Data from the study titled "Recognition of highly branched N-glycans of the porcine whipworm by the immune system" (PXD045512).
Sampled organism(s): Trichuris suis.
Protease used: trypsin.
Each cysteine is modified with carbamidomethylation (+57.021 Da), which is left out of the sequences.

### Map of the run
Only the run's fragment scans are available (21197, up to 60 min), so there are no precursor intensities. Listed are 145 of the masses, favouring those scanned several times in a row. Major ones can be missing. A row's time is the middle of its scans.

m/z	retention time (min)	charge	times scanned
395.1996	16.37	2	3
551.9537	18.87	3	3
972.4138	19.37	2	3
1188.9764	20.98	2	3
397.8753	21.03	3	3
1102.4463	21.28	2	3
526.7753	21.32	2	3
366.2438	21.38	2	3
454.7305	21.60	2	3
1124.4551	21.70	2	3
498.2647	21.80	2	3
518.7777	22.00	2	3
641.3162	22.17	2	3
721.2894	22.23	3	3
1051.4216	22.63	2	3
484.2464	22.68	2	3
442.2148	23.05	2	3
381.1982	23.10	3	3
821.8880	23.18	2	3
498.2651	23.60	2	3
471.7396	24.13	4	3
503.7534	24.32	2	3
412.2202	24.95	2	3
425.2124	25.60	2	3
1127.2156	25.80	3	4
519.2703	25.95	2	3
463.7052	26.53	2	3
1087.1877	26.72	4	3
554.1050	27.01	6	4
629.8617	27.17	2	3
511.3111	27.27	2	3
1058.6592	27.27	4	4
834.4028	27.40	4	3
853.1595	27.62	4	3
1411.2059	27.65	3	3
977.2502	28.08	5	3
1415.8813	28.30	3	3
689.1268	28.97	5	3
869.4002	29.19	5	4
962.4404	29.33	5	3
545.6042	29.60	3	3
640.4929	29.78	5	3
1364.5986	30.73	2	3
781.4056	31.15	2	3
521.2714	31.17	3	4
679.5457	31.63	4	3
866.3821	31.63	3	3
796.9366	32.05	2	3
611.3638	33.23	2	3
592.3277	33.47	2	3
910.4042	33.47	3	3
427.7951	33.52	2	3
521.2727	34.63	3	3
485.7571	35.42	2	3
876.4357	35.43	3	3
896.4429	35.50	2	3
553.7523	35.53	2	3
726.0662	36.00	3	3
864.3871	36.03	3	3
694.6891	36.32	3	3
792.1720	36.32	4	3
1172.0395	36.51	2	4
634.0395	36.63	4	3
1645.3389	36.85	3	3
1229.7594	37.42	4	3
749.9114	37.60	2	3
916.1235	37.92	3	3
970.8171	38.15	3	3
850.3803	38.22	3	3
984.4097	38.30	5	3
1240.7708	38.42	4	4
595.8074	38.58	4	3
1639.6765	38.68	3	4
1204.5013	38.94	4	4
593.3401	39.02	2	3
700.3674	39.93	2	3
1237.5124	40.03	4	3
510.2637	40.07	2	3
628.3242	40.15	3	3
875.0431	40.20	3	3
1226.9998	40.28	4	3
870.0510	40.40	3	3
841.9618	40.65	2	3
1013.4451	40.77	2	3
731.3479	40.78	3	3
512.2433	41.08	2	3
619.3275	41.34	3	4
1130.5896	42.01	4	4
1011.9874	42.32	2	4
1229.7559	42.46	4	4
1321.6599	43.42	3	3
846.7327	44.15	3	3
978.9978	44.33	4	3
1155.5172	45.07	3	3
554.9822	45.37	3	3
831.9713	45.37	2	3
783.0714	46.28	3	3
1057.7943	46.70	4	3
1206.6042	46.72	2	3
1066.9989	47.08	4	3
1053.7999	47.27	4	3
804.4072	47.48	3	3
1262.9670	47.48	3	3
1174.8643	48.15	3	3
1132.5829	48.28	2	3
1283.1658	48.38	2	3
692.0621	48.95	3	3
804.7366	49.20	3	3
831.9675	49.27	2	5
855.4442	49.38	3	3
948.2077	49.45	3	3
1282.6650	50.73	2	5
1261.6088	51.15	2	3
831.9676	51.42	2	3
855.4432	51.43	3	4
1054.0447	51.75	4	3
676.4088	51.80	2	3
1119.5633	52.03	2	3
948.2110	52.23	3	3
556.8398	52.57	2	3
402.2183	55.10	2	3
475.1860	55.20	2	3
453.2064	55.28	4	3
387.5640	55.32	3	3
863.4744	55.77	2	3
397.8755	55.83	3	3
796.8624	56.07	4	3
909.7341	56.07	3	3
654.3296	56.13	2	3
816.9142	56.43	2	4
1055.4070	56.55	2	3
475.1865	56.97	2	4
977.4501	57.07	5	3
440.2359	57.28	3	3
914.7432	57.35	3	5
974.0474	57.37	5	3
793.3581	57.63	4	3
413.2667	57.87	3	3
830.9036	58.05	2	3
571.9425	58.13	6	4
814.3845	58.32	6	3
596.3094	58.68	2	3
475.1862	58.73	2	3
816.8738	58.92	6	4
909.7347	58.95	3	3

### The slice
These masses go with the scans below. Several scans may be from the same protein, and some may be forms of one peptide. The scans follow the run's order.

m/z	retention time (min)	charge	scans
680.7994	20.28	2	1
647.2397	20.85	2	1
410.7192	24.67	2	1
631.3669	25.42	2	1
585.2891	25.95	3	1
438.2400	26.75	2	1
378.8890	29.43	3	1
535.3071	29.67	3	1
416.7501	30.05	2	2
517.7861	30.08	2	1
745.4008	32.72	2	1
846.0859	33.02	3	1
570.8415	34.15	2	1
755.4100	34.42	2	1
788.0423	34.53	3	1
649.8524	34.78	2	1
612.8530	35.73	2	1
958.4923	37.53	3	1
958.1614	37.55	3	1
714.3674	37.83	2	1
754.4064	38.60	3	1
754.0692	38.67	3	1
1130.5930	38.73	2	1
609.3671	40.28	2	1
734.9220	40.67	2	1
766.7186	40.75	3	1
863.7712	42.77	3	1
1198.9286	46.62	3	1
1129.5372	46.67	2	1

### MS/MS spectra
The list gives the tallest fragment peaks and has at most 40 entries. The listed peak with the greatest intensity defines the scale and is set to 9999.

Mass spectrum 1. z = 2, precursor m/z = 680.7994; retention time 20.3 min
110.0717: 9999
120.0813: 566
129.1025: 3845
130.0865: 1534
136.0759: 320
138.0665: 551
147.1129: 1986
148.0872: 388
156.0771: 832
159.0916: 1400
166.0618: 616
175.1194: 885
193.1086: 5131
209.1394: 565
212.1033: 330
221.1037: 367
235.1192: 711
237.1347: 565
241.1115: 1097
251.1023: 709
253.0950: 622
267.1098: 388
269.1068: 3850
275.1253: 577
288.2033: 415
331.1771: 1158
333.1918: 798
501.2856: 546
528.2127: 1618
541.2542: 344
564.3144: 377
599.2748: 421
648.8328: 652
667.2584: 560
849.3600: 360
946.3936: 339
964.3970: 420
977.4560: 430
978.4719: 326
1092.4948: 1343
Candidates, best first: not identified

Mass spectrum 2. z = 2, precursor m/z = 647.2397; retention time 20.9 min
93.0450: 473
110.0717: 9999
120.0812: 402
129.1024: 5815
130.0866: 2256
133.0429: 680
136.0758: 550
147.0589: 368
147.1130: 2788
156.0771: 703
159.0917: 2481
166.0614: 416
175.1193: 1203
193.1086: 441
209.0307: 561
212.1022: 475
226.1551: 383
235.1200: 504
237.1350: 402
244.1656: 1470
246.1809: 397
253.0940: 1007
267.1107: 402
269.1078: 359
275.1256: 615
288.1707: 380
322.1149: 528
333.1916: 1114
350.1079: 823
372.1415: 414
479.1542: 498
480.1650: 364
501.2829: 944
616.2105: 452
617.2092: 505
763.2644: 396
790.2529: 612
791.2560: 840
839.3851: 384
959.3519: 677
Candidates, best first: no peptide assigned

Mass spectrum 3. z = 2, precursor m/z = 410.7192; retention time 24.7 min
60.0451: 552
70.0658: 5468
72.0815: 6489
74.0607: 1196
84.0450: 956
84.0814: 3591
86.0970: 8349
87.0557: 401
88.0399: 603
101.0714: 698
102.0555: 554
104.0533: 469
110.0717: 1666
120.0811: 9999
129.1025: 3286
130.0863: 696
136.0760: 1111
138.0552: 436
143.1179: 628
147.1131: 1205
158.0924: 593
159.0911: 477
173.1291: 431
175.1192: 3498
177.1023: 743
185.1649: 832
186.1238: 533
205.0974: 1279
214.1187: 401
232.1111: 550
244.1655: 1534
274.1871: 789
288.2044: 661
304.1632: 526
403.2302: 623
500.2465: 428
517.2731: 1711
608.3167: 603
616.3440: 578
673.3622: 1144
Candidates, best first:
1. FGVNVER (very strong)
Ion assignments: 120.0811: imm(F) | 72.0815: imm(V) | 175.1192: y1 | 517.2731: b5 | 205.0974: b2 | 673.3622: y6 | 84.0450: imm(E-H2O) | 177.1023: a2 | 403.2302: y3 | 158.0924: y1-NH3 | 616.3440: y5 | 102.0555: imm(E) | 186.1238: VN-CO internal | 304.1632: b3 | 500.2465: b5-NH3 | 87.0557: imm(N) | 214.1187: VN internal

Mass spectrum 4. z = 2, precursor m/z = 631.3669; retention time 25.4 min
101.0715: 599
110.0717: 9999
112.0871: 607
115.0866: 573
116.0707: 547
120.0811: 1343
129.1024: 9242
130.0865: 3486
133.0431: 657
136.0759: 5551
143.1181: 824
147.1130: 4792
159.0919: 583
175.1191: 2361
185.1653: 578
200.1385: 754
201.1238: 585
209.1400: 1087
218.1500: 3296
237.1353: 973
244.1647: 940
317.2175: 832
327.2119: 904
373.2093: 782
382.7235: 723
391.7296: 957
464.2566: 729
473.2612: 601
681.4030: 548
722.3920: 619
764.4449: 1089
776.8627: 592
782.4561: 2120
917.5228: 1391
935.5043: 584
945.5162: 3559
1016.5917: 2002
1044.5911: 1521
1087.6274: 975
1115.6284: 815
Candidates, best first:
1. GLRPGSLTYVAK (very strong)
Ion assignments: 129.1024: y1-H2O | 136.0759: imm(Y) | 147.1130: y1 | 945.5162: b9 | 130.0865: y1-NH3 | 218.1500: y2 | 782.4561: b8 | 1016.5917: a10 | 1044.5911: b10 | 917.5228: y9-H2O | 764.4449: b8-H2O | 1087.6274: a11 | 391.7296: b8++ | 327.2119: b3 | 317.2175: y3 | 143.1181: a2 | 1115.6284: b11 | 200.1385: y2-H2O | 464.2566: b5-NH3 | 382.7235: b8-H2O++ | 112.0871: imm(R-NH3) | 473.2612: b9++ | 201.1238: y2-NH3 | 935.5043: y9 | 681.4030: b7

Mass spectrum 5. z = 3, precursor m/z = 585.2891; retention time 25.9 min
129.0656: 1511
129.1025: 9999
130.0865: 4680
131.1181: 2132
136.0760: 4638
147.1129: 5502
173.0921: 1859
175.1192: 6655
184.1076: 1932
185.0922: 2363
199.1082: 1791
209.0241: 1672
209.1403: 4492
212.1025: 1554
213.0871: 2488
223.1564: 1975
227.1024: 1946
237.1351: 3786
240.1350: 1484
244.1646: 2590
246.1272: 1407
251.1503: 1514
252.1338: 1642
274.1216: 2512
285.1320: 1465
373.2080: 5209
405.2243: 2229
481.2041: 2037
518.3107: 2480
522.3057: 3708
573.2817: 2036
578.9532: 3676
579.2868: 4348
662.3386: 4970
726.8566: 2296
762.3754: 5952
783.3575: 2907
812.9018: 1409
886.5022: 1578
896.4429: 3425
Candidates, best first:
1. QTAESSRDENISFIR at M+1 (strong)
Ion assignments: 175.1192: y1 | 762.3754: y13++ | 662.3386: y11++ | 579.2868: parent-NH3+++ | 522.3057: y4 | 578.9532: parent-H2O+++ | 213.0871: b2-NH3 | 726.8566: y12++ | 212.1025: b2-H2O | 812.9018: y14++

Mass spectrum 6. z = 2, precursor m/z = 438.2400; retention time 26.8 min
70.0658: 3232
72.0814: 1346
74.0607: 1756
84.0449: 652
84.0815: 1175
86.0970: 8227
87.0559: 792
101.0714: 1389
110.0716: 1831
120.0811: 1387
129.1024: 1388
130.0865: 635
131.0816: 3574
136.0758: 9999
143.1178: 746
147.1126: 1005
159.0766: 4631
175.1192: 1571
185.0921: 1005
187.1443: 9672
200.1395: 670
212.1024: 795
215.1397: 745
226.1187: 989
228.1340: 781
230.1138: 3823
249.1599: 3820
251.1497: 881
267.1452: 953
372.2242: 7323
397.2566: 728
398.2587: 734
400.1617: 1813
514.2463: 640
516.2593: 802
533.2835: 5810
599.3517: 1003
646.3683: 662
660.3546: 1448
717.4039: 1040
Candidates, best first:
1. SAALPNFR (very strong)
Ion assignments: 86.0970: imm(L/I) | 533.2835: y4 | 159.0766: b2 | 230.1138: b3 | 131.0816: a2 | 70.0658: imm(P) | 175.1192: y1 | 120.0811: imm(F) | 717.4039: y6 | 267.1452: y4++ | 516.2593: y4-NH3 | 212.1024: b3-H2O | 87.0559: imm(N) | 646.3683: y5

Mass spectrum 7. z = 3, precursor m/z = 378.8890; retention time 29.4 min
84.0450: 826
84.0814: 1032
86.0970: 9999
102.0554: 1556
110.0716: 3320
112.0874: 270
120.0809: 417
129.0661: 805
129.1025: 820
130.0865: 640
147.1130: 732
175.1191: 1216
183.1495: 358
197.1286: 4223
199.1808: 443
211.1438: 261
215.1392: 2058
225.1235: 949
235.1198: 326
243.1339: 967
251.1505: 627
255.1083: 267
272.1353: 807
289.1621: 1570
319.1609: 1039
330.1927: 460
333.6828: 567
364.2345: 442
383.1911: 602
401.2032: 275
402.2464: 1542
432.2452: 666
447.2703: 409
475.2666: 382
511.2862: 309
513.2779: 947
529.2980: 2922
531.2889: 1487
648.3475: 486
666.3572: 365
Candidates, best first:
1. IELLHPLGDK (very strong)
Ion assignments: 86.0970: imm(L/I) | 110.0716: imm(H) | 529.2980: y5 | 215.1392: a2 | 102.0554: imm(E) | 319.1609: y3 | 84.0814: imm(K-NH3) | 243.1339: b2 | 225.1235: b2-H2O | 84.0450: imm(E-H2O) | 129.1025: y1-H2O | 147.1130: y1 | 432.2452: y4 | 130.0865: y1-NH3 | 251.1505: LH internal | 383.1911: PLGD internal | 333.6828: y6++ | 648.3475: y6-H2O | 364.2345: LLH internal | 666.3572: y6 | 183.1495: PL-CO internal | 235.1198: HP internal | 511.2862: y9++ | 211.1438: PL internal

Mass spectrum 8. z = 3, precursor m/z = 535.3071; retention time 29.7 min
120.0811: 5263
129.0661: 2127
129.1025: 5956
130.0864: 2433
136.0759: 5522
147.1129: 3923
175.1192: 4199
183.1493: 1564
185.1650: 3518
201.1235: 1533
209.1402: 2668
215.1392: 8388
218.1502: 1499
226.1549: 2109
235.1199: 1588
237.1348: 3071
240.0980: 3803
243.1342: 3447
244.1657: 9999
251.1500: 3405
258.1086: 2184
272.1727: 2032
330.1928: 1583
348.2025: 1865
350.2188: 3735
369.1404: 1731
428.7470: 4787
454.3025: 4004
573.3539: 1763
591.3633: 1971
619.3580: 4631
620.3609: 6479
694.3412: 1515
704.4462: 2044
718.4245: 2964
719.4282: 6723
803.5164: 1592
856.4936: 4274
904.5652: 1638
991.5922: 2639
Candidates, best first:
1. IEQELSTVIHPIPK (very strong)
Ion assignments: 244.1657: y2 | 215.1392: a2 | 129.1025: y1-H2O | 454.3025: y4 | 147.1129: y1 | 350.2188: VIH internal | 243.1342: b2 | 991.5922: y9 | 130.0864: y1-NH3 | 226.1549: y2-H2O | 704.4462: y6 | 591.3633: y5 | 348.2025: IHP internal | 904.5652: y8 | 803.5164: y7

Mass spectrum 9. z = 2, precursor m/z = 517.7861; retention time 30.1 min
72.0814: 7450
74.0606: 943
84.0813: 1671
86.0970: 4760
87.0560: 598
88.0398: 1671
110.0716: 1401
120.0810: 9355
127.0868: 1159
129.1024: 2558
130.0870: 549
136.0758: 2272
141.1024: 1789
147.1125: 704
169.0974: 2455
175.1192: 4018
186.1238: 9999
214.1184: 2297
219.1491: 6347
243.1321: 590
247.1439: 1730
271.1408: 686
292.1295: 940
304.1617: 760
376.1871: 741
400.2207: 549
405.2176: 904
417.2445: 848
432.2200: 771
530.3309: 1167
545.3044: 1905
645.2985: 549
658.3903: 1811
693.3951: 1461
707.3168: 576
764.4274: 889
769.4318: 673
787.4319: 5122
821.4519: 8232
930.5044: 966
Candidates, best first:
1. NVGAYLLER (very strong)
Ion assignments: 186.1238: a2 | 821.4519: y7 | 72.0814: imm(V) | 86.0970: imm(L/I) | 175.1192: y1 | 214.1184: b2 | 136.0758: imm(Y) | 693.3951: y5 | 530.3309: y4 | 292.1295: GAY internal | 764.4274: y6 | 417.2445: y3 | 304.1617: y2 | 271.1408: b3 | 87.0560: a1 | 243.1321: LE internal | 400.2207: y3-NH3

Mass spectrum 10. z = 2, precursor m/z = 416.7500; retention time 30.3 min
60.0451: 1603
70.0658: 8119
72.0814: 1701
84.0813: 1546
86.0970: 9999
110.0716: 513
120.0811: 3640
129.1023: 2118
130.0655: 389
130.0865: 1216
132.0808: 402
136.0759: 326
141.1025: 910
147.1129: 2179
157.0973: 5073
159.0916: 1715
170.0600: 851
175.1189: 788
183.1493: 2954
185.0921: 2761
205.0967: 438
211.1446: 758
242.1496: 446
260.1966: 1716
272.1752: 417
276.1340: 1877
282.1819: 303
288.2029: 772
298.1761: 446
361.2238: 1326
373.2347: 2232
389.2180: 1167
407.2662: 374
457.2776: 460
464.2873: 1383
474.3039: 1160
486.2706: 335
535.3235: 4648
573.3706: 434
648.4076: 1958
Candidates, best first:
1. SPIAGFLK (very strong)
Ion assignments: 86.0970: imm(L/I) | 70.0658: imm(P) | 157.0973: a2 | 535.3235: y5 | 120.0811: imm(F) | 183.1493: PI-CO internal | 185.0921: b2 | 373.2347: y7++ | 147.1129: y1 | 129.1023: y1-H2O | 648.4076: y6 | 276.1340: AGF internal | 260.1966: y2 | 60.0451: a1 | 84.0813: imm(K-NH3) | 464.2873: y4 | 130.0865: y1-NH3 | 389.2180: IAGF internal | 211.1446: PI internal | 242.1496: IAG internal | 298.1761: b3 | 205.0967: GF internal | 407.2662: y3 | 486.2706: PIAGF internal | 282.1819: PIA internal

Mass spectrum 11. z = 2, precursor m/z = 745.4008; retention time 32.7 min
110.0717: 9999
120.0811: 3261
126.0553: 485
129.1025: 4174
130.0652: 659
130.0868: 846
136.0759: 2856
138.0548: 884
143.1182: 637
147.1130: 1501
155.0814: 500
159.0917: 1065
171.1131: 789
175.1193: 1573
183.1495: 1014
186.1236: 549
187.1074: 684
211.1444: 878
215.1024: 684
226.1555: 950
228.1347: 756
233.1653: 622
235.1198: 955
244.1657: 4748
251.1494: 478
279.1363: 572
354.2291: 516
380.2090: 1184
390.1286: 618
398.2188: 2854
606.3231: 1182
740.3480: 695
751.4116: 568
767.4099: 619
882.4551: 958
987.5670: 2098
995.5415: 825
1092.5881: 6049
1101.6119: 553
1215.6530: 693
Candidates, best first:
1. FLHPLMTIYAQR (strong)
Ion assignments: 110.0717: imm(H) | 1092.5881: y9 | 120.0811: imm(F) | 136.0759: imm(Y) | 398.2188: b3 | 175.1193: y1 | 380.2090: b3-H2O | 606.3231: y10-H2O++ | 183.1495: PL-CO internal | 882.4551: y7 | 235.1198: HP internal | 211.1444: PL internal | 995.5415: y8 | 233.1653: a2 | 751.4116: y6 | 251.1494: LH internal

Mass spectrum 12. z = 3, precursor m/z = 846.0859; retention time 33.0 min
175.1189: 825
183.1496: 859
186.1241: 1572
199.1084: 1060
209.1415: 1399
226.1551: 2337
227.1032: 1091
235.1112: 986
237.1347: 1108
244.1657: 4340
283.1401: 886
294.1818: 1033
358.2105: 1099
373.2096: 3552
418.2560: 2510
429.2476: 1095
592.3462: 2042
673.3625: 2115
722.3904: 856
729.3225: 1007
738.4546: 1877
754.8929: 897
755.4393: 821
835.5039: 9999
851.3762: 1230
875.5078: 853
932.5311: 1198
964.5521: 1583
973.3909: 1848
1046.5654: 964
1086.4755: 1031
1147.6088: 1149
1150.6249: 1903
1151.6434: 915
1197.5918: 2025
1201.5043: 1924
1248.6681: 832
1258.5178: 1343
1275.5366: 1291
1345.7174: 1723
Candidates, best first:
1. KPSDWDEDLDGKWEPPVIANPK (very strong)
Ion assignments: 835.5039: y8 | 244.1657: y2 | 418.2560: y8++ | 226.1551: b2 | 592.3462: PPVIAN internal | 1201.5043: b10 | 1150.6249: y10 | 738.4546: y7 | 973.3909: b8 | 964.5521: y9 | 186.1241: GK internal | 1258.5178: b11 | 851.3762: b14++ | 358.2105: y3 | 429.2476: y4 | 227.1032: EP internal | 199.1084: EP-CO internal | 294.1818: PPV internal | 1086.4755: b9 | 729.3225: b6 | 283.1401: ANP internal
Another precursor seems to contribute: IAYPTTNGPFAIGSGVK (2+, m/z 846.95): 1046.5654: y11 | 1147.6088: y12 | 1248.6681: y13 | 1345.7174: y14

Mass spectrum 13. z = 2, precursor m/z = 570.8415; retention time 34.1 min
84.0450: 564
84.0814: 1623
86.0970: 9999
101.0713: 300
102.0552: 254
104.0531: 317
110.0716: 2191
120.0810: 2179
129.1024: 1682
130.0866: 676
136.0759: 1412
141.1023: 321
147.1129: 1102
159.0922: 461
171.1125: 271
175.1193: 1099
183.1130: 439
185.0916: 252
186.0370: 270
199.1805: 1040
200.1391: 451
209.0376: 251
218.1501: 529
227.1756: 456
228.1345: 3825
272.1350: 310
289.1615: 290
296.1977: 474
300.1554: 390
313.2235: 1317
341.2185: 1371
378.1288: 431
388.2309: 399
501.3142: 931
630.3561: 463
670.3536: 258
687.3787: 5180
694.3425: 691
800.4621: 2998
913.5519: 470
Candidates, best first:
1. GGLLIGEIVNR (very strong)
Ion assignments: 86.0970: imm(L/I) | 687.3787: y6 | 228.1345: b3 | 800.4621: y7 | 341.2185: b4 | 313.2235: a4 | 175.1193: y1 | 199.1805: LL-CO internal | 501.3142: y4 | 84.0450: imm(E-H2O) | 913.5519: y8 | 630.3561: y5 | 227.1756: LL internal | 200.1391: a3 | 388.2309: y3 | 300.1554: IGE internal | 272.1350: y2-NH3 | 289.1615: y2 | 171.1125: GL internal | 670.3536: y6-NH3 | 102.0552: imm(E)

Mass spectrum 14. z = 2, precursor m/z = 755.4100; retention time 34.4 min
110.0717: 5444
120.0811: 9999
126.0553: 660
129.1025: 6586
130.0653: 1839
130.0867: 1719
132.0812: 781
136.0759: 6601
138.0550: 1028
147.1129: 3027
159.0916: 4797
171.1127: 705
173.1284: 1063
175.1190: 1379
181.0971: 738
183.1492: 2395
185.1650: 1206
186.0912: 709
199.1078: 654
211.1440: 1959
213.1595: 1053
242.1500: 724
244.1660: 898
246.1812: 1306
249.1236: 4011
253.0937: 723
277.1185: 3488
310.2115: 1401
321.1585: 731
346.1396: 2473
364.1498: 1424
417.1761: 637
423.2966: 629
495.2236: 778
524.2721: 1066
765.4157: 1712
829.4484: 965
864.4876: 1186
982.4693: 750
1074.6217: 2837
Candidates, best first:
1. FESAPLVLQYDVK at M+1 (very strong)
Ion assignments: 120.0811: imm(F) | 136.0759: imm(Y) | 129.1025: y1-H2O | 249.1236: a2 | 277.1185: b2 | 147.1129: y1 | 1074.6217: y9 | 346.1396: b3-H2O | 183.1492: PL-CO internal | 211.1440: PL internal | 130.0867: y1-NH3 | 765.4157: y6 | 364.1498: b3 | 310.2115: PLV internal | 246.1812: y2 | 185.1650: LV-CO internal | 864.4876: y7 | 524.2721: y4 | 213.1595: LV internal | 242.1500: LQ internal | 417.1761: b4-H2O | 423.2966: PLVL internal

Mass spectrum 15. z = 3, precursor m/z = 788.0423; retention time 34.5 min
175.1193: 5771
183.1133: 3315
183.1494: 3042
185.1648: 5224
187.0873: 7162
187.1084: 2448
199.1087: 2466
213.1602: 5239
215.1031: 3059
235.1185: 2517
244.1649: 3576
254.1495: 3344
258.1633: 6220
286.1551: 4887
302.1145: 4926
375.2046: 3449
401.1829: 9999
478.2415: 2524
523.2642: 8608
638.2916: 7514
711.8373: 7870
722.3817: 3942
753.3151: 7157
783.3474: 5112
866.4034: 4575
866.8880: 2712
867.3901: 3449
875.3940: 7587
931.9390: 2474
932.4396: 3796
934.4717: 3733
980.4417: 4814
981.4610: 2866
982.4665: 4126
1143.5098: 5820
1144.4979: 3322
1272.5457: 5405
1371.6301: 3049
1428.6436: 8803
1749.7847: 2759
Candidates, best first:
1. VWDVLPSHGVEYNLDDYNAR (very strong)
Ion assignments: 401.1829: b3 | 1428.6436: y12 | 523.2642: y4 | 875.3940: y15++ | 638.2916: y5 | 753.3151: y6 | 258.1633: a2 | 1143.5098: y9 | 175.1193: y1 | 1272.5457: y10 | 213.1602: VL internal | 185.1648: VL-CO internal | 783.3474: y13++ | 302.1145: WD internal | 286.1551: b2 | 980.4417: y8 | 866.4034: y7 | 932.4396: y16++ iso1 | 934.4717: b8 | 867.3901: y15-NH3++ iso1 | 215.1031: DV internal | 1371.6301: y11 | 981.4610: y17++ | 1749.7847: y15 | 866.8880: y15-NH3++ | 478.2415: PSHGV internal | 931.9390: y16++ | 187.1084: DV-CO internal

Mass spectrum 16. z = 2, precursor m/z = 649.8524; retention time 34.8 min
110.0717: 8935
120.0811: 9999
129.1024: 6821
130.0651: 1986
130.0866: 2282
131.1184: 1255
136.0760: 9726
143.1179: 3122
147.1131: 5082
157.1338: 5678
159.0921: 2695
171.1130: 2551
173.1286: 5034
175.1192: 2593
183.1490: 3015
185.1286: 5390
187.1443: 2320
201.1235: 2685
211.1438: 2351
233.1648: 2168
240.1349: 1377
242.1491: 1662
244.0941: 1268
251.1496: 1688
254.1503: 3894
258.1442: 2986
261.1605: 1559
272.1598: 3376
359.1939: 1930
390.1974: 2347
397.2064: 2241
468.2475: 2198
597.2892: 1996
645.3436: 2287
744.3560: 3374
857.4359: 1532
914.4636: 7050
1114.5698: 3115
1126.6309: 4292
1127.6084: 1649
Candidates, best first:
1. LASLGLFEASYK (very strong)
Ion assignments: 120.0811: imm(F) | 136.0760: imm(Y) | 914.4636: y8 | 129.1024: y1-H2O | 157.1338: a2 | 185.1286: b2 | 147.1131: y1 | 173.1286: SL-CO internal | 254.1503: b3-H2O | 272.1598: b3 | 744.3560: y6 | 143.1179: LG-CO internal | 1114.5698: y10 | 258.1442: SLG internal | 201.1235: SL internal | 171.1130: LG internal | 130.0866: y1-NH3 | 397.2064: y3 | 468.2475: y4 | 233.1648: LF-CO internal | 597.2892: y5 | 261.1605: LF internal | 857.4359: y7 | 240.1349: SLG-H2O internal

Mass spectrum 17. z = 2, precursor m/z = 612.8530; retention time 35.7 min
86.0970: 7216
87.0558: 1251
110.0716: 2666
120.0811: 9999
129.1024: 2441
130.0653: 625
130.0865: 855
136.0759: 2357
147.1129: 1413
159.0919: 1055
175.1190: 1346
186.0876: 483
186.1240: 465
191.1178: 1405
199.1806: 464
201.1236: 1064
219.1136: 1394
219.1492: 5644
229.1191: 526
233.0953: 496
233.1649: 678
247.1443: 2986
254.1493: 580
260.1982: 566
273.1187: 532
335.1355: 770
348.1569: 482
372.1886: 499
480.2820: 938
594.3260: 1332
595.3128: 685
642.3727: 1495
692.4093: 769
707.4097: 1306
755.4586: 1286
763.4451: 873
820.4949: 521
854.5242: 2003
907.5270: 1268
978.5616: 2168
Candidates, best first:
1. VFASLINGYLK (very strong)
Ion assignments: 120.0811: imm(F) | 86.0970: imm(L/I) | 219.1492: a2 | 247.1443: b2 | 129.1024: y1-H2O | 136.0759: imm(Y) | 978.5616: y9 | 147.1129: y1 | 191.1178: FA-CO internal | 219.1136: FA internal | 594.3260: y5 | 707.4097: y6 | 907.5270: y8 | 87.0558: imm(N) | 201.1236: SL internal | 480.2820: y4 | 130.0865: y1-NH3 | 335.1355: NGY internal | 260.1982: y2 | 820.4949: y7

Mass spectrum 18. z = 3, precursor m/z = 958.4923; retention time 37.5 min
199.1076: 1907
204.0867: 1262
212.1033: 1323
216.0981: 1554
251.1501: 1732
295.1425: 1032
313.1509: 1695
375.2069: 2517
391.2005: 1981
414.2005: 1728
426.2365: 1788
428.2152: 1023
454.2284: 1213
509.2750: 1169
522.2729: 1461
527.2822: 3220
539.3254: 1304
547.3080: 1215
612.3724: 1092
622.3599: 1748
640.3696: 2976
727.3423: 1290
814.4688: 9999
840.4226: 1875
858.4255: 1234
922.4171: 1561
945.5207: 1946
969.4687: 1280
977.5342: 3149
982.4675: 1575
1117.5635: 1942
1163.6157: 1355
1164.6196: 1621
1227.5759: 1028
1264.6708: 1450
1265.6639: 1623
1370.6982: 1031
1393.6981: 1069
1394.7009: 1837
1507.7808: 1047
Candidates, best first:
1. TPSQLIPSDKNN[Deamidated]ALETWYPGLGELTK (weak)
2. TPSQLIPSDKN[Deamidated]NALETWYPGLGELTK (weak)
Ion assignments (first sequence): 814.4688: y8 | 527.2822: b5 | 977.5342: y9 | 640.3696: b6 | 1117.5635: y20++ | 199.1076: b2 | 426.2365: PSQL internal | 622.3599: b6-H2O | 414.2005: b4 | 313.1509: PSQ internal | 1265.6639: y11 iso1 | 1164.6196: y10 iso1 | 216.0981: SQ internal | 1264.6708: y11 | 1163.6157: y10 | 547.3080: y5 | 454.2284: PGLGE internal | 509.2750: b5-H2O | 612.3724: a6 | 1393.6981: y12 | 295.1425: PSQ-H2O internal | 428.2152: PSDK internal

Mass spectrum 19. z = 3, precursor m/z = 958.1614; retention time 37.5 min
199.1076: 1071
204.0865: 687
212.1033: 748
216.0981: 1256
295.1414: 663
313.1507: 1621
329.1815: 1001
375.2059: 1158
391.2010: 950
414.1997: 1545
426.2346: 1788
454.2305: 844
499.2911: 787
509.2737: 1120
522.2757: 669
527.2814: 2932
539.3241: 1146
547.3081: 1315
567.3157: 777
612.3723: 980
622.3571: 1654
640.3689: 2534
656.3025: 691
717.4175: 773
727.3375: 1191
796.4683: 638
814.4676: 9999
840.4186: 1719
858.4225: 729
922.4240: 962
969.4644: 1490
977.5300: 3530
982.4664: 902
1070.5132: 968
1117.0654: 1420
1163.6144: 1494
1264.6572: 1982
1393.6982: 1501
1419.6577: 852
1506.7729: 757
Candidates, best first:
1. TPSQLIPSDKNNALETWYPGLGELTK (strong)
Ion assignments: 814.4676: y8 | 977.5300: y9 | 527.2814: b5 | 640.3689: b6 | 1264.6572: y11 | 426.2346: PSQL internal | 622.3571: b6-H2O | 313.1507: PSQ internal | 414.1997: b4 | 1393.6982: y12 | 1163.6144: y10 | 1117.0654: y20++ | 547.3081: y5 | 216.0981: SQ internal | 509.2737: b5-H2O | 199.1076: b2 | 329.1815: SQL internal | 612.3723: a6 | 454.2305: PGLGE internal | 499.2911: a5 | 567.3157: PGLGEL internal | 717.4175: y7 | 1506.7729: y13 | 656.3025: PSDKNN internal | 295.1414: PSQ-H2O internal

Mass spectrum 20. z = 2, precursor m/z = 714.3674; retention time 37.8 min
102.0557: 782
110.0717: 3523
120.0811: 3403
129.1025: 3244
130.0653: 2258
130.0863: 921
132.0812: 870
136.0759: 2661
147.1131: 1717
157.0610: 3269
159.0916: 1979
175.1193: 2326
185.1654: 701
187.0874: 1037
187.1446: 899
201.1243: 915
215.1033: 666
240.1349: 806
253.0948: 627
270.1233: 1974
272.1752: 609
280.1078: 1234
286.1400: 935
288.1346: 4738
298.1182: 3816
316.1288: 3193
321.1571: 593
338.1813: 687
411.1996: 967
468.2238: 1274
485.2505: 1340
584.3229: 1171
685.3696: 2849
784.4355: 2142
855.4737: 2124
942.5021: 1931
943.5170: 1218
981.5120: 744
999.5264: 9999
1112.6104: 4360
Candidates, best first:
1. EWIGSAVTVFYR (very strong)
Ion assignments: 999.5264: y9 | 288.1346: a2 | 1112.6104: y10 | 298.1182: b2-H2O | 120.0811: imm(F) | 316.1288: b2 | 685.3696: y5 | 136.0759: imm(Y) | 175.1193: y1 | 784.4355: y6 | 855.4737: y7 | 159.0916: imm(W) | 942.5021: y8 | 485.2505: y3 | 468.2238: b4-H2O | 584.3229: y4 | 411.1996: b3-H2O | 201.1243: VT internal | 102.0557: a1 | 981.5120: y9-H2O | 338.1813: y2 | 321.1571: y2-NH3

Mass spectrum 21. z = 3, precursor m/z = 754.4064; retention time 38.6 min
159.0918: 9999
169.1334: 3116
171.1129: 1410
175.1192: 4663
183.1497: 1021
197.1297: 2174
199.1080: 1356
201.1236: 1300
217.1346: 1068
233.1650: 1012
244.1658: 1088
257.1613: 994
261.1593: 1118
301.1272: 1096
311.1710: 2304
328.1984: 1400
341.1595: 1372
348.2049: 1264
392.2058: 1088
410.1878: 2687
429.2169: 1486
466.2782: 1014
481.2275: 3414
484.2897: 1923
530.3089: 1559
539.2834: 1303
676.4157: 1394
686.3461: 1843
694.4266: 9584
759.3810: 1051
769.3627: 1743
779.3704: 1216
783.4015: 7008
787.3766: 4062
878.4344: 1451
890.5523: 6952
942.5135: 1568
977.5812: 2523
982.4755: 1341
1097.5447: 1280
Candidates, best first:
1. TPTFPGWPVNWSPVPIHTVK at M+1 (strong)
Ion assignments: 159.0918: imm(W) | 694.4266: y6 | 890.5523: y8 | 787.3766: b7 | 169.1334: PV-CO internal | 977.5812: y9 | 311.1710: PVN internal | 197.1297: PV internal | 484.2897: y4 | 769.3627: b7-H2O | 429.2169: b4-H2O | 171.1129: a2 | 676.4157: y6-H2O | 341.1595: PGW internal | 199.1080: b2 | 201.1236: TV internal | 1097.5447: b10 | 348.2049: PIH internal | 759.3810: a7 | 466.2782: y4-H2O

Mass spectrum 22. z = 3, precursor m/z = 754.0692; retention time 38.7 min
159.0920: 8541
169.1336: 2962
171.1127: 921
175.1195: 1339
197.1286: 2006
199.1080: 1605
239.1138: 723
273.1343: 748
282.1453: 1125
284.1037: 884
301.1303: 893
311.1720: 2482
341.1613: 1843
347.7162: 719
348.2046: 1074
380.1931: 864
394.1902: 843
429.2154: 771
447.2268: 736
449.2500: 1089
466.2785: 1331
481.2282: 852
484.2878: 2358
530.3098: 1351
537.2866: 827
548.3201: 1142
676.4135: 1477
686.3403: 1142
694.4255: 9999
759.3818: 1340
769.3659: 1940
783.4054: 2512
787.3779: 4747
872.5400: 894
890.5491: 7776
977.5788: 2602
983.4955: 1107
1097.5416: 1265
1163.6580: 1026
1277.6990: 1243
Candidates, best first:
1. TPTFPGWPVNWSPVPIHTVK (strong)
Ion assignments: 694.4255: y6 | 159.0920: imm(W) | 890.5491: y8 | 787.3779: b7 | 169.1336: PV-CO internal | 977.5788: y9 | 311.1720: PVN internal | 484.2878: y4 | 197.1286: PV internal | 769.3659: b7-H2O | 341.1613: PGW internal | 199.1080: b2 | 676.4135: y6-H2O | 759.3818: a7 | 466.2785: y4-H2O | 1097.5416: b10 | 1277.6990: y11 | 548.3201: PIHTV internal | 282.1453: b3-H2O | 983.4955: b9 | 449.2500: PIHT internal | 348.2046: PIH internal | 1163.6580: y10 | 171.1127: a2 | 872.5400: y8-H2O | 301.1303: NW internal | 537.2866: PGWPV internal | 429.2154: b4-H2O | 273.1343: NW-CO internal | 447.2268: b4 | 239.1138: HT internal | 347.7162: y6++

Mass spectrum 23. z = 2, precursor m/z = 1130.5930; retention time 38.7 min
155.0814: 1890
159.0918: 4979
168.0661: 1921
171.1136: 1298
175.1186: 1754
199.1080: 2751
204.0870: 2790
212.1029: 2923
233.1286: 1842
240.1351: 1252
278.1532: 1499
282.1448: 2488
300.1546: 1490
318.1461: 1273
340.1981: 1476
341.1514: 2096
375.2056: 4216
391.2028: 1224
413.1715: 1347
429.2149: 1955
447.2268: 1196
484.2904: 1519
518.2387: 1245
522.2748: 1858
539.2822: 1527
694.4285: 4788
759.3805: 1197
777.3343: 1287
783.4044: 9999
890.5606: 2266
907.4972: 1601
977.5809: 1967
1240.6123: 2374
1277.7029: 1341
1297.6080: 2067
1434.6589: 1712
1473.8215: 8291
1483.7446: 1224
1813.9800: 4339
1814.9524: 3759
Same neutral mass as scan 22, at another charge and at about the same time. The peaks in common include that scan's b2, b4, y4, y6, y8, y9 and y11.
Candidates, best first:
1. TPTFPGWPVNWSPVPIHTVK (strong)
Ion assignments: 1473.8215: y13 | 159.0918: imm(W) | 694.4285: y6 | 1813.9800: y16 | 199.1080: b2 | 282.1448: b3-H2O | 890.5606: y8 | 977.5809: y9 | 429.2149: b4-H2O | 155.0814: PG internal | 907.4972: y16++ | 484.2904: y4 | 300.1546: b3 | 1277.7029: y11 | 171.1136: a2 | 447.2268: b4

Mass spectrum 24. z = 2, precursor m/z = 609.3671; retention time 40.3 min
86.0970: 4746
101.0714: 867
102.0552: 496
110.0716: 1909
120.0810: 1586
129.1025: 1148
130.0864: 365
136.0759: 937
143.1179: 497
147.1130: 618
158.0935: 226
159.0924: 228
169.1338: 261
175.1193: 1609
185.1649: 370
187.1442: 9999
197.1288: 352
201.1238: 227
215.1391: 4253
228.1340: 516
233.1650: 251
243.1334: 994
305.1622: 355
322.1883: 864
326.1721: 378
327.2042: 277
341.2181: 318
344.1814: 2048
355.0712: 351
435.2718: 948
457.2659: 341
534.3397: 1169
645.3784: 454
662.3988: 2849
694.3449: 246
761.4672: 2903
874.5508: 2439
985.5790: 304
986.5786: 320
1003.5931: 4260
Candidates, best first:
1. TLELVQVIFR (very strong)
Ion assignments: 187.1442: a2 | 86.0970: imm(L/I) | 1003.5931: y8 | 215.1391: b2 | 761.4672: y6 | 662.3988: y5 | 874.5508: y7 | 344.1814: b3 | 175.1193: y1 | 120.0810: imm(F) | 534.3397: y4 | 243.1334: LE internal | 435.2718: y3 | 101.0714: imm(Q) | 322.1883: y2 | 228.1340: VQ internal | 102.0552: imm(E) | 645.3784: y5-NH3 | 326.1721: b3-H2O | 305.1622: y2-NH3 | 197.1288: b2-H2O | 457.2659: b4 | 986.5786: y8-H2O iso1 | 341.2181: LVQ internal | 985.5790: y8-H2O | 327.2042: VQV internal | 158.0935: y1-NH3

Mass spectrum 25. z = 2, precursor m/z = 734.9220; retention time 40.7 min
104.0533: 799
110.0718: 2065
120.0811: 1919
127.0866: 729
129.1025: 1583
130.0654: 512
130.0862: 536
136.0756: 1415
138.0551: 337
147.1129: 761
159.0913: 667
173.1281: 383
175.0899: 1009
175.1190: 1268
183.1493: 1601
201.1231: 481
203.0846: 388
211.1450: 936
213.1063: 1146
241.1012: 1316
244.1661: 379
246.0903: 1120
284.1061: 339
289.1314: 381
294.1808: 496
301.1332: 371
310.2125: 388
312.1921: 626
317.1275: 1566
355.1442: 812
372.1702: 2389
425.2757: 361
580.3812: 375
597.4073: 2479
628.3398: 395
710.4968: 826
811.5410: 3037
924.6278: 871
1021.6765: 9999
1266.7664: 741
Candidates, best first:
1. AMGGMPITLPLVIR (very strong)
Ion assignments: 1021.6765: y9 | 811.5410: y7 | 597.4073: y5 | 183.1493: PI-CO internal | 317.1275: b4 | 175.1190: y1 | 246.0903: MGG internal | 175.0899: a2 | 211.1450: PI internal | 924.6278: y8 | 710.4968: y6 | 104.0533: imm(M) | 1266.7664: y12 | 312.1921: PIT internal | 294.1808: PIT-H2O internal | 310.2125: PLV internal | 203.0846: b2 | 289.1314: a4 | 580.3812: y5-NH3 | 425.2757: PITL internal

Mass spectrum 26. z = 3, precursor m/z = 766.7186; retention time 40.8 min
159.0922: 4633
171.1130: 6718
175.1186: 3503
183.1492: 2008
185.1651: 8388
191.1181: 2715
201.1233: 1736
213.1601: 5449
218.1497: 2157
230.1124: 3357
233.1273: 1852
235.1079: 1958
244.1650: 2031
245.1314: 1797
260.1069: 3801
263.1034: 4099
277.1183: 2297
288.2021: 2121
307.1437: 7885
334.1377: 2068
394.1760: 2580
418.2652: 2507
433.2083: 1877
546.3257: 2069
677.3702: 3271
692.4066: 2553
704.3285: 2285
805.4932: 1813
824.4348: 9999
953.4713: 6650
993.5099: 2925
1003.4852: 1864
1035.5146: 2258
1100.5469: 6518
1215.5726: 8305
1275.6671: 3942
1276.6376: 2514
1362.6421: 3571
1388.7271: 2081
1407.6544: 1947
Candidates, best first:
1. TQNLSNDHLCYFLYQILR (strong)
Ion assignments: 1275.6671: y9 | 175.1186: y1 | 230.1124: b2 | 692.4066: y5 | 288.2021: y2 | 1388.7271: y10 | 805.4932: y6

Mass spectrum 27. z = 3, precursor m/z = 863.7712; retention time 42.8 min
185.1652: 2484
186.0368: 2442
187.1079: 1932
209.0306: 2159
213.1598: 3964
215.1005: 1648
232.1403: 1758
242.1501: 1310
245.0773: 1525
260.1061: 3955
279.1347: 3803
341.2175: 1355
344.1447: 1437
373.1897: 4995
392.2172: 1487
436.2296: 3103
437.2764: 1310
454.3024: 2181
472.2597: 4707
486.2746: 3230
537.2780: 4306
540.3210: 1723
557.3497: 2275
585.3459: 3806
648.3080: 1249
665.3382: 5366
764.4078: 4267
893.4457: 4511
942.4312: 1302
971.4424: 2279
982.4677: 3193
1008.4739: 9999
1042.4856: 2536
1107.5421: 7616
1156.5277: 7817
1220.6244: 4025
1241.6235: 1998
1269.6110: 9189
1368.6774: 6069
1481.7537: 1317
Candidates, best first:
1. DVIDYVHEAGGLVIVDEVQTGFGR at M+1 (very strong)
Ion assignments: 1008.4739: y9 | 1269.6110: b12 | 1156.5277: b11 | 1107.5421: y10 | 1368.6774: b13 | 665.3382: y6 | 893.4457: y8 | 537.2780: y5 | 764.4078: y7 | 1220.6244: y11 | 213.1598: VI internal | 436.2296: y4 | 1042.4856: b9 | 185.1652: VI-CO internal | 971.4424: b8 | 1241.6235: a12 | 187.1079: a2 | 232.1403: y2 | 215.1005: b2 | 245.0773: DE internal | 344.1447: VDE internal | 1481.7537: b14 | 648.3080: y6-NH3

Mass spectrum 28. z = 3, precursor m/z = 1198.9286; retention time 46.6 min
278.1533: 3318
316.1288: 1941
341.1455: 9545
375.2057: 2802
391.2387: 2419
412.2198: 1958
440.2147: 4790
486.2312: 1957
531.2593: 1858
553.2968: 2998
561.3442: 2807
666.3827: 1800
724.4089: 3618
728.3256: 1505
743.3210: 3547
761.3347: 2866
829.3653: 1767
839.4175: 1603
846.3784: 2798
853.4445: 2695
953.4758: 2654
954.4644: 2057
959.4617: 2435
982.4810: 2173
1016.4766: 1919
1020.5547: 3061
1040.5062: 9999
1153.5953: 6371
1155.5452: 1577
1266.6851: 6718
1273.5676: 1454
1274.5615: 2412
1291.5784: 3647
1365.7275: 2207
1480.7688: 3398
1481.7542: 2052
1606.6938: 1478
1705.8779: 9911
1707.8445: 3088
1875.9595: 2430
Candidates, best first:
1. LGESSDATPYNGVWEIGLPQDVLLSNDYGLIMK (very strong)
Ion assignments: 1040.5062: y9 | 1705.8779: y15 | 341.1455: PQD internal | 1266.6851: y11 | 1153.5953: y10 | 440.2147: PQDV internal | 1291.5784: b13 | 724.4089: y6 | 743.3210: b8-H2O | 1480.7688: y13 | 278.1533: y2 | 553.2968: PQDVL internal | 761.3347: b8 | 561.3442: y5 | 853.4445: y15++ | 953.4758: y8 | 1875.9595: y17 | 391.2387: y3 | 1274.5615: b13-NH3 | 1365.7275: y12 | 486.2312: WEIG internal | 316.1288: WE internal | 531.2593: PYNGV internal | 666.3827: PQDVLL internal | 839.4175: y7 | 1606.6938: b15 | 1273.5676: b13-H2O

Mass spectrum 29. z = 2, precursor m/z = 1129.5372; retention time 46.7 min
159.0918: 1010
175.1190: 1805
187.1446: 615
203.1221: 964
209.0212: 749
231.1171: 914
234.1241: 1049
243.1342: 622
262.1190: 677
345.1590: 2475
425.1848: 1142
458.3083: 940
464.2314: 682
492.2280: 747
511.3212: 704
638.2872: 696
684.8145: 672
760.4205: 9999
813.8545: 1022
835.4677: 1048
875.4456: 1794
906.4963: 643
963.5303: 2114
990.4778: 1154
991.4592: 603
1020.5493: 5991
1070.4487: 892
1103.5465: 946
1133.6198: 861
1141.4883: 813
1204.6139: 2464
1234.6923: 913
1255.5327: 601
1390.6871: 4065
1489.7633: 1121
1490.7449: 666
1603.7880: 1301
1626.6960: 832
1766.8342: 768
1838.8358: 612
Candidates, best first:
1. MVNFYNVWTIDDPLMIMR (strong)
Ion assignments: 760.4205: y6 | 1390.6871: y11 | 345.1590: b3 | 1204.6139: y10 | 175.1190: y1 | 875.4456: y7 | 1603.7880: y13 | 990.4778: y8 | 425.1848: NFY internal | 1489.7633: y12 | 234.1241: NF-CO internal | 159.0918: imm(W) | 203.1221: a2 | 1103.5465: y9 | 231.1171: b2 | 1766.8342: y14 | 492.2280: b4 | 464.2314: a4 | 262.1190: NF internal

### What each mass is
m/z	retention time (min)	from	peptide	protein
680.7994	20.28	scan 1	no label	-
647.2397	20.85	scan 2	no label	-
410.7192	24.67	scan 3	FGVNVER	Succinate--CoA ligase [ADP-forming] subunit beta, mitochondrial (A0A085NU29)
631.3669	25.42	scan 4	GLRPGSLTYVAK	Pentacotripeptide-repeat region of PRORP domain-containing protein (A0A085M4W2)
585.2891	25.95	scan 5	QTAESSRDENISFIR at M+1	Calreticulin family protein (A0A085LM55)
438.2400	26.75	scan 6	SAALPNFR	Uncharacterized protein (A0A085NQJ2)
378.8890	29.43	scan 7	IELLHPLGDK	Methylmalonyl-CoA epimerase, mitochondrial (A0A085MTY5)
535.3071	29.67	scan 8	IEQELSTVIHPIPK	RNA helicase (A0A085MG21)
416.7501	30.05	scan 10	SPIAGFLK	Methylmalonyl-CoA epimerase, mitochondrial (A0A085MTY5)
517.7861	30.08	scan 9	NVGAYLLER	Uncharacterized protein (A0A085NQJ2)
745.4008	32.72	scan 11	FLHPLMTIYAQR	Uncharacterized protein (A0A085NQJ2)
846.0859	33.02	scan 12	KPSDWDEDLDGKWEPPVIANPK	Calreticulin family protein (A0A085LM55)
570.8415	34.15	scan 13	GGLLIGEIVNR	acid phosphatase (A0A085MNV2)
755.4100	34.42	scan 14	FESAPLVLQYDVK at M+1	Calreticulin family protein (A0A085LM55)
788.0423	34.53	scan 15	VWDVLPSHGVEYNLDDYNAR	Pentacotripeptide-repeat region of PRORP domain-containing protein (A0A085M4W2)
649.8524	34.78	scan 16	LASLGLFEASYK	Pentacotripeptide-repeat region of PRORP domain-containing protein (A0A085M4W2)
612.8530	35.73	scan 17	VFASLINGYLK	Pentacotripeptide-repeat region of PRORP domain-containing protein (A0A085M4W2)
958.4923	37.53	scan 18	TPSQLIPSDKNN[Deamidated]ALETWYPGLGELTK (uncertain)	acid phosphatase (A0A085MNV2)
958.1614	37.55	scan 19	TPSQLIPSDKNNALETWYPGLGELTK	acid phosphatase (A0A085MNV2)
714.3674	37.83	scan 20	EWIGSAVTVFYR	Uncharacterized protein (A0A085NQJ2)
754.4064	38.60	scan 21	TPTFPGWPVNWSPVPIHTVK at M+1	acid phosphatase (A0A085MNV2)
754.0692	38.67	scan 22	TPTFPGWPVNWSPVPIHTVK	acid phosphatase (A0A085MNV2)
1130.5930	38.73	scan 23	TPTFPGWPVNWSPVPIHTVK	acid phosphatase (A0A085MNV2)
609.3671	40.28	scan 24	TLELVQVIFR	acid phosphatase (A0A085MNV2)
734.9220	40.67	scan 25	AMGGMPITLPLVIR	Succinate--CoA ligase [ADP-forming] subunit beta, mitochondrial (A0A085NU29)
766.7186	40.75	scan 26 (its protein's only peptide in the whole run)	TQNLSNDHLCYFLYQILR	Mitogen-activated protein kinase (A0A085NFQ1) (rests on one peptide)
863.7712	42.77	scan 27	DVIDYVHEAGGLVIVDEVQTGFGR at M+1	Uncharacterized protein (A0A085NQJ2)
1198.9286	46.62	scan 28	LGESSDATPYNGVWEIGLPQDVLLSNDYGLIMK	Calreticulin family protein (A0A085LM55)
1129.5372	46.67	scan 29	MVNFYNVWTIDDPLMIMR	acid phosphatase (A0A085MNV2)

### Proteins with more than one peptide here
- Scans 3 and 25: 2 peptides of Succinate--CoA ligase [ADP-forming] subunit beta, mitochondrial (M513_00109, A0A085NU29). These scans cover residues 38-44 and 372-385 of its 427 residues.
- Scans 4, 15, 16 and 17: 4 peptides of Pentacotripeptide-repeat region of PRORP domain-containing protein (M513_06821, A0A085M4W2). These scans cover residues 157-176, 242-252, 270-281 and 353-364 of its 1355 residues.
- Scans 5, 12, 14 and 28: 4 peptides of Calreticulin family protein (M513_13075, A0A085LM55). These scans cover residues 108-140, 158-170, 372-393 and 494-508 of its 637 residues.
- Scans 6, 9, 11, 20 and 27: 5 peptides of Uncharacterized protein (M513_04300, A0A085NQJ2). These scans cover residues 268-275, 410-421, 477-488, 635-658 and 741-749 of its 848 residues.
- Scans 7 and 10: 2 peptides of Methylmalonyl-CoA epimerase, mitochondrial (M513_05370, A0A085MTY5). These scans cover residues 77-94 of its 157 residues.
- Scans 13, 18, 19, 21, 22, 23, 24 and 29: 5 peptides of acid phosphatase (M513_00061, A0A085MNV2). These scans cover residues 56-65, 70-95, 157-176, 227-244 and 292-302 of its 455 residues.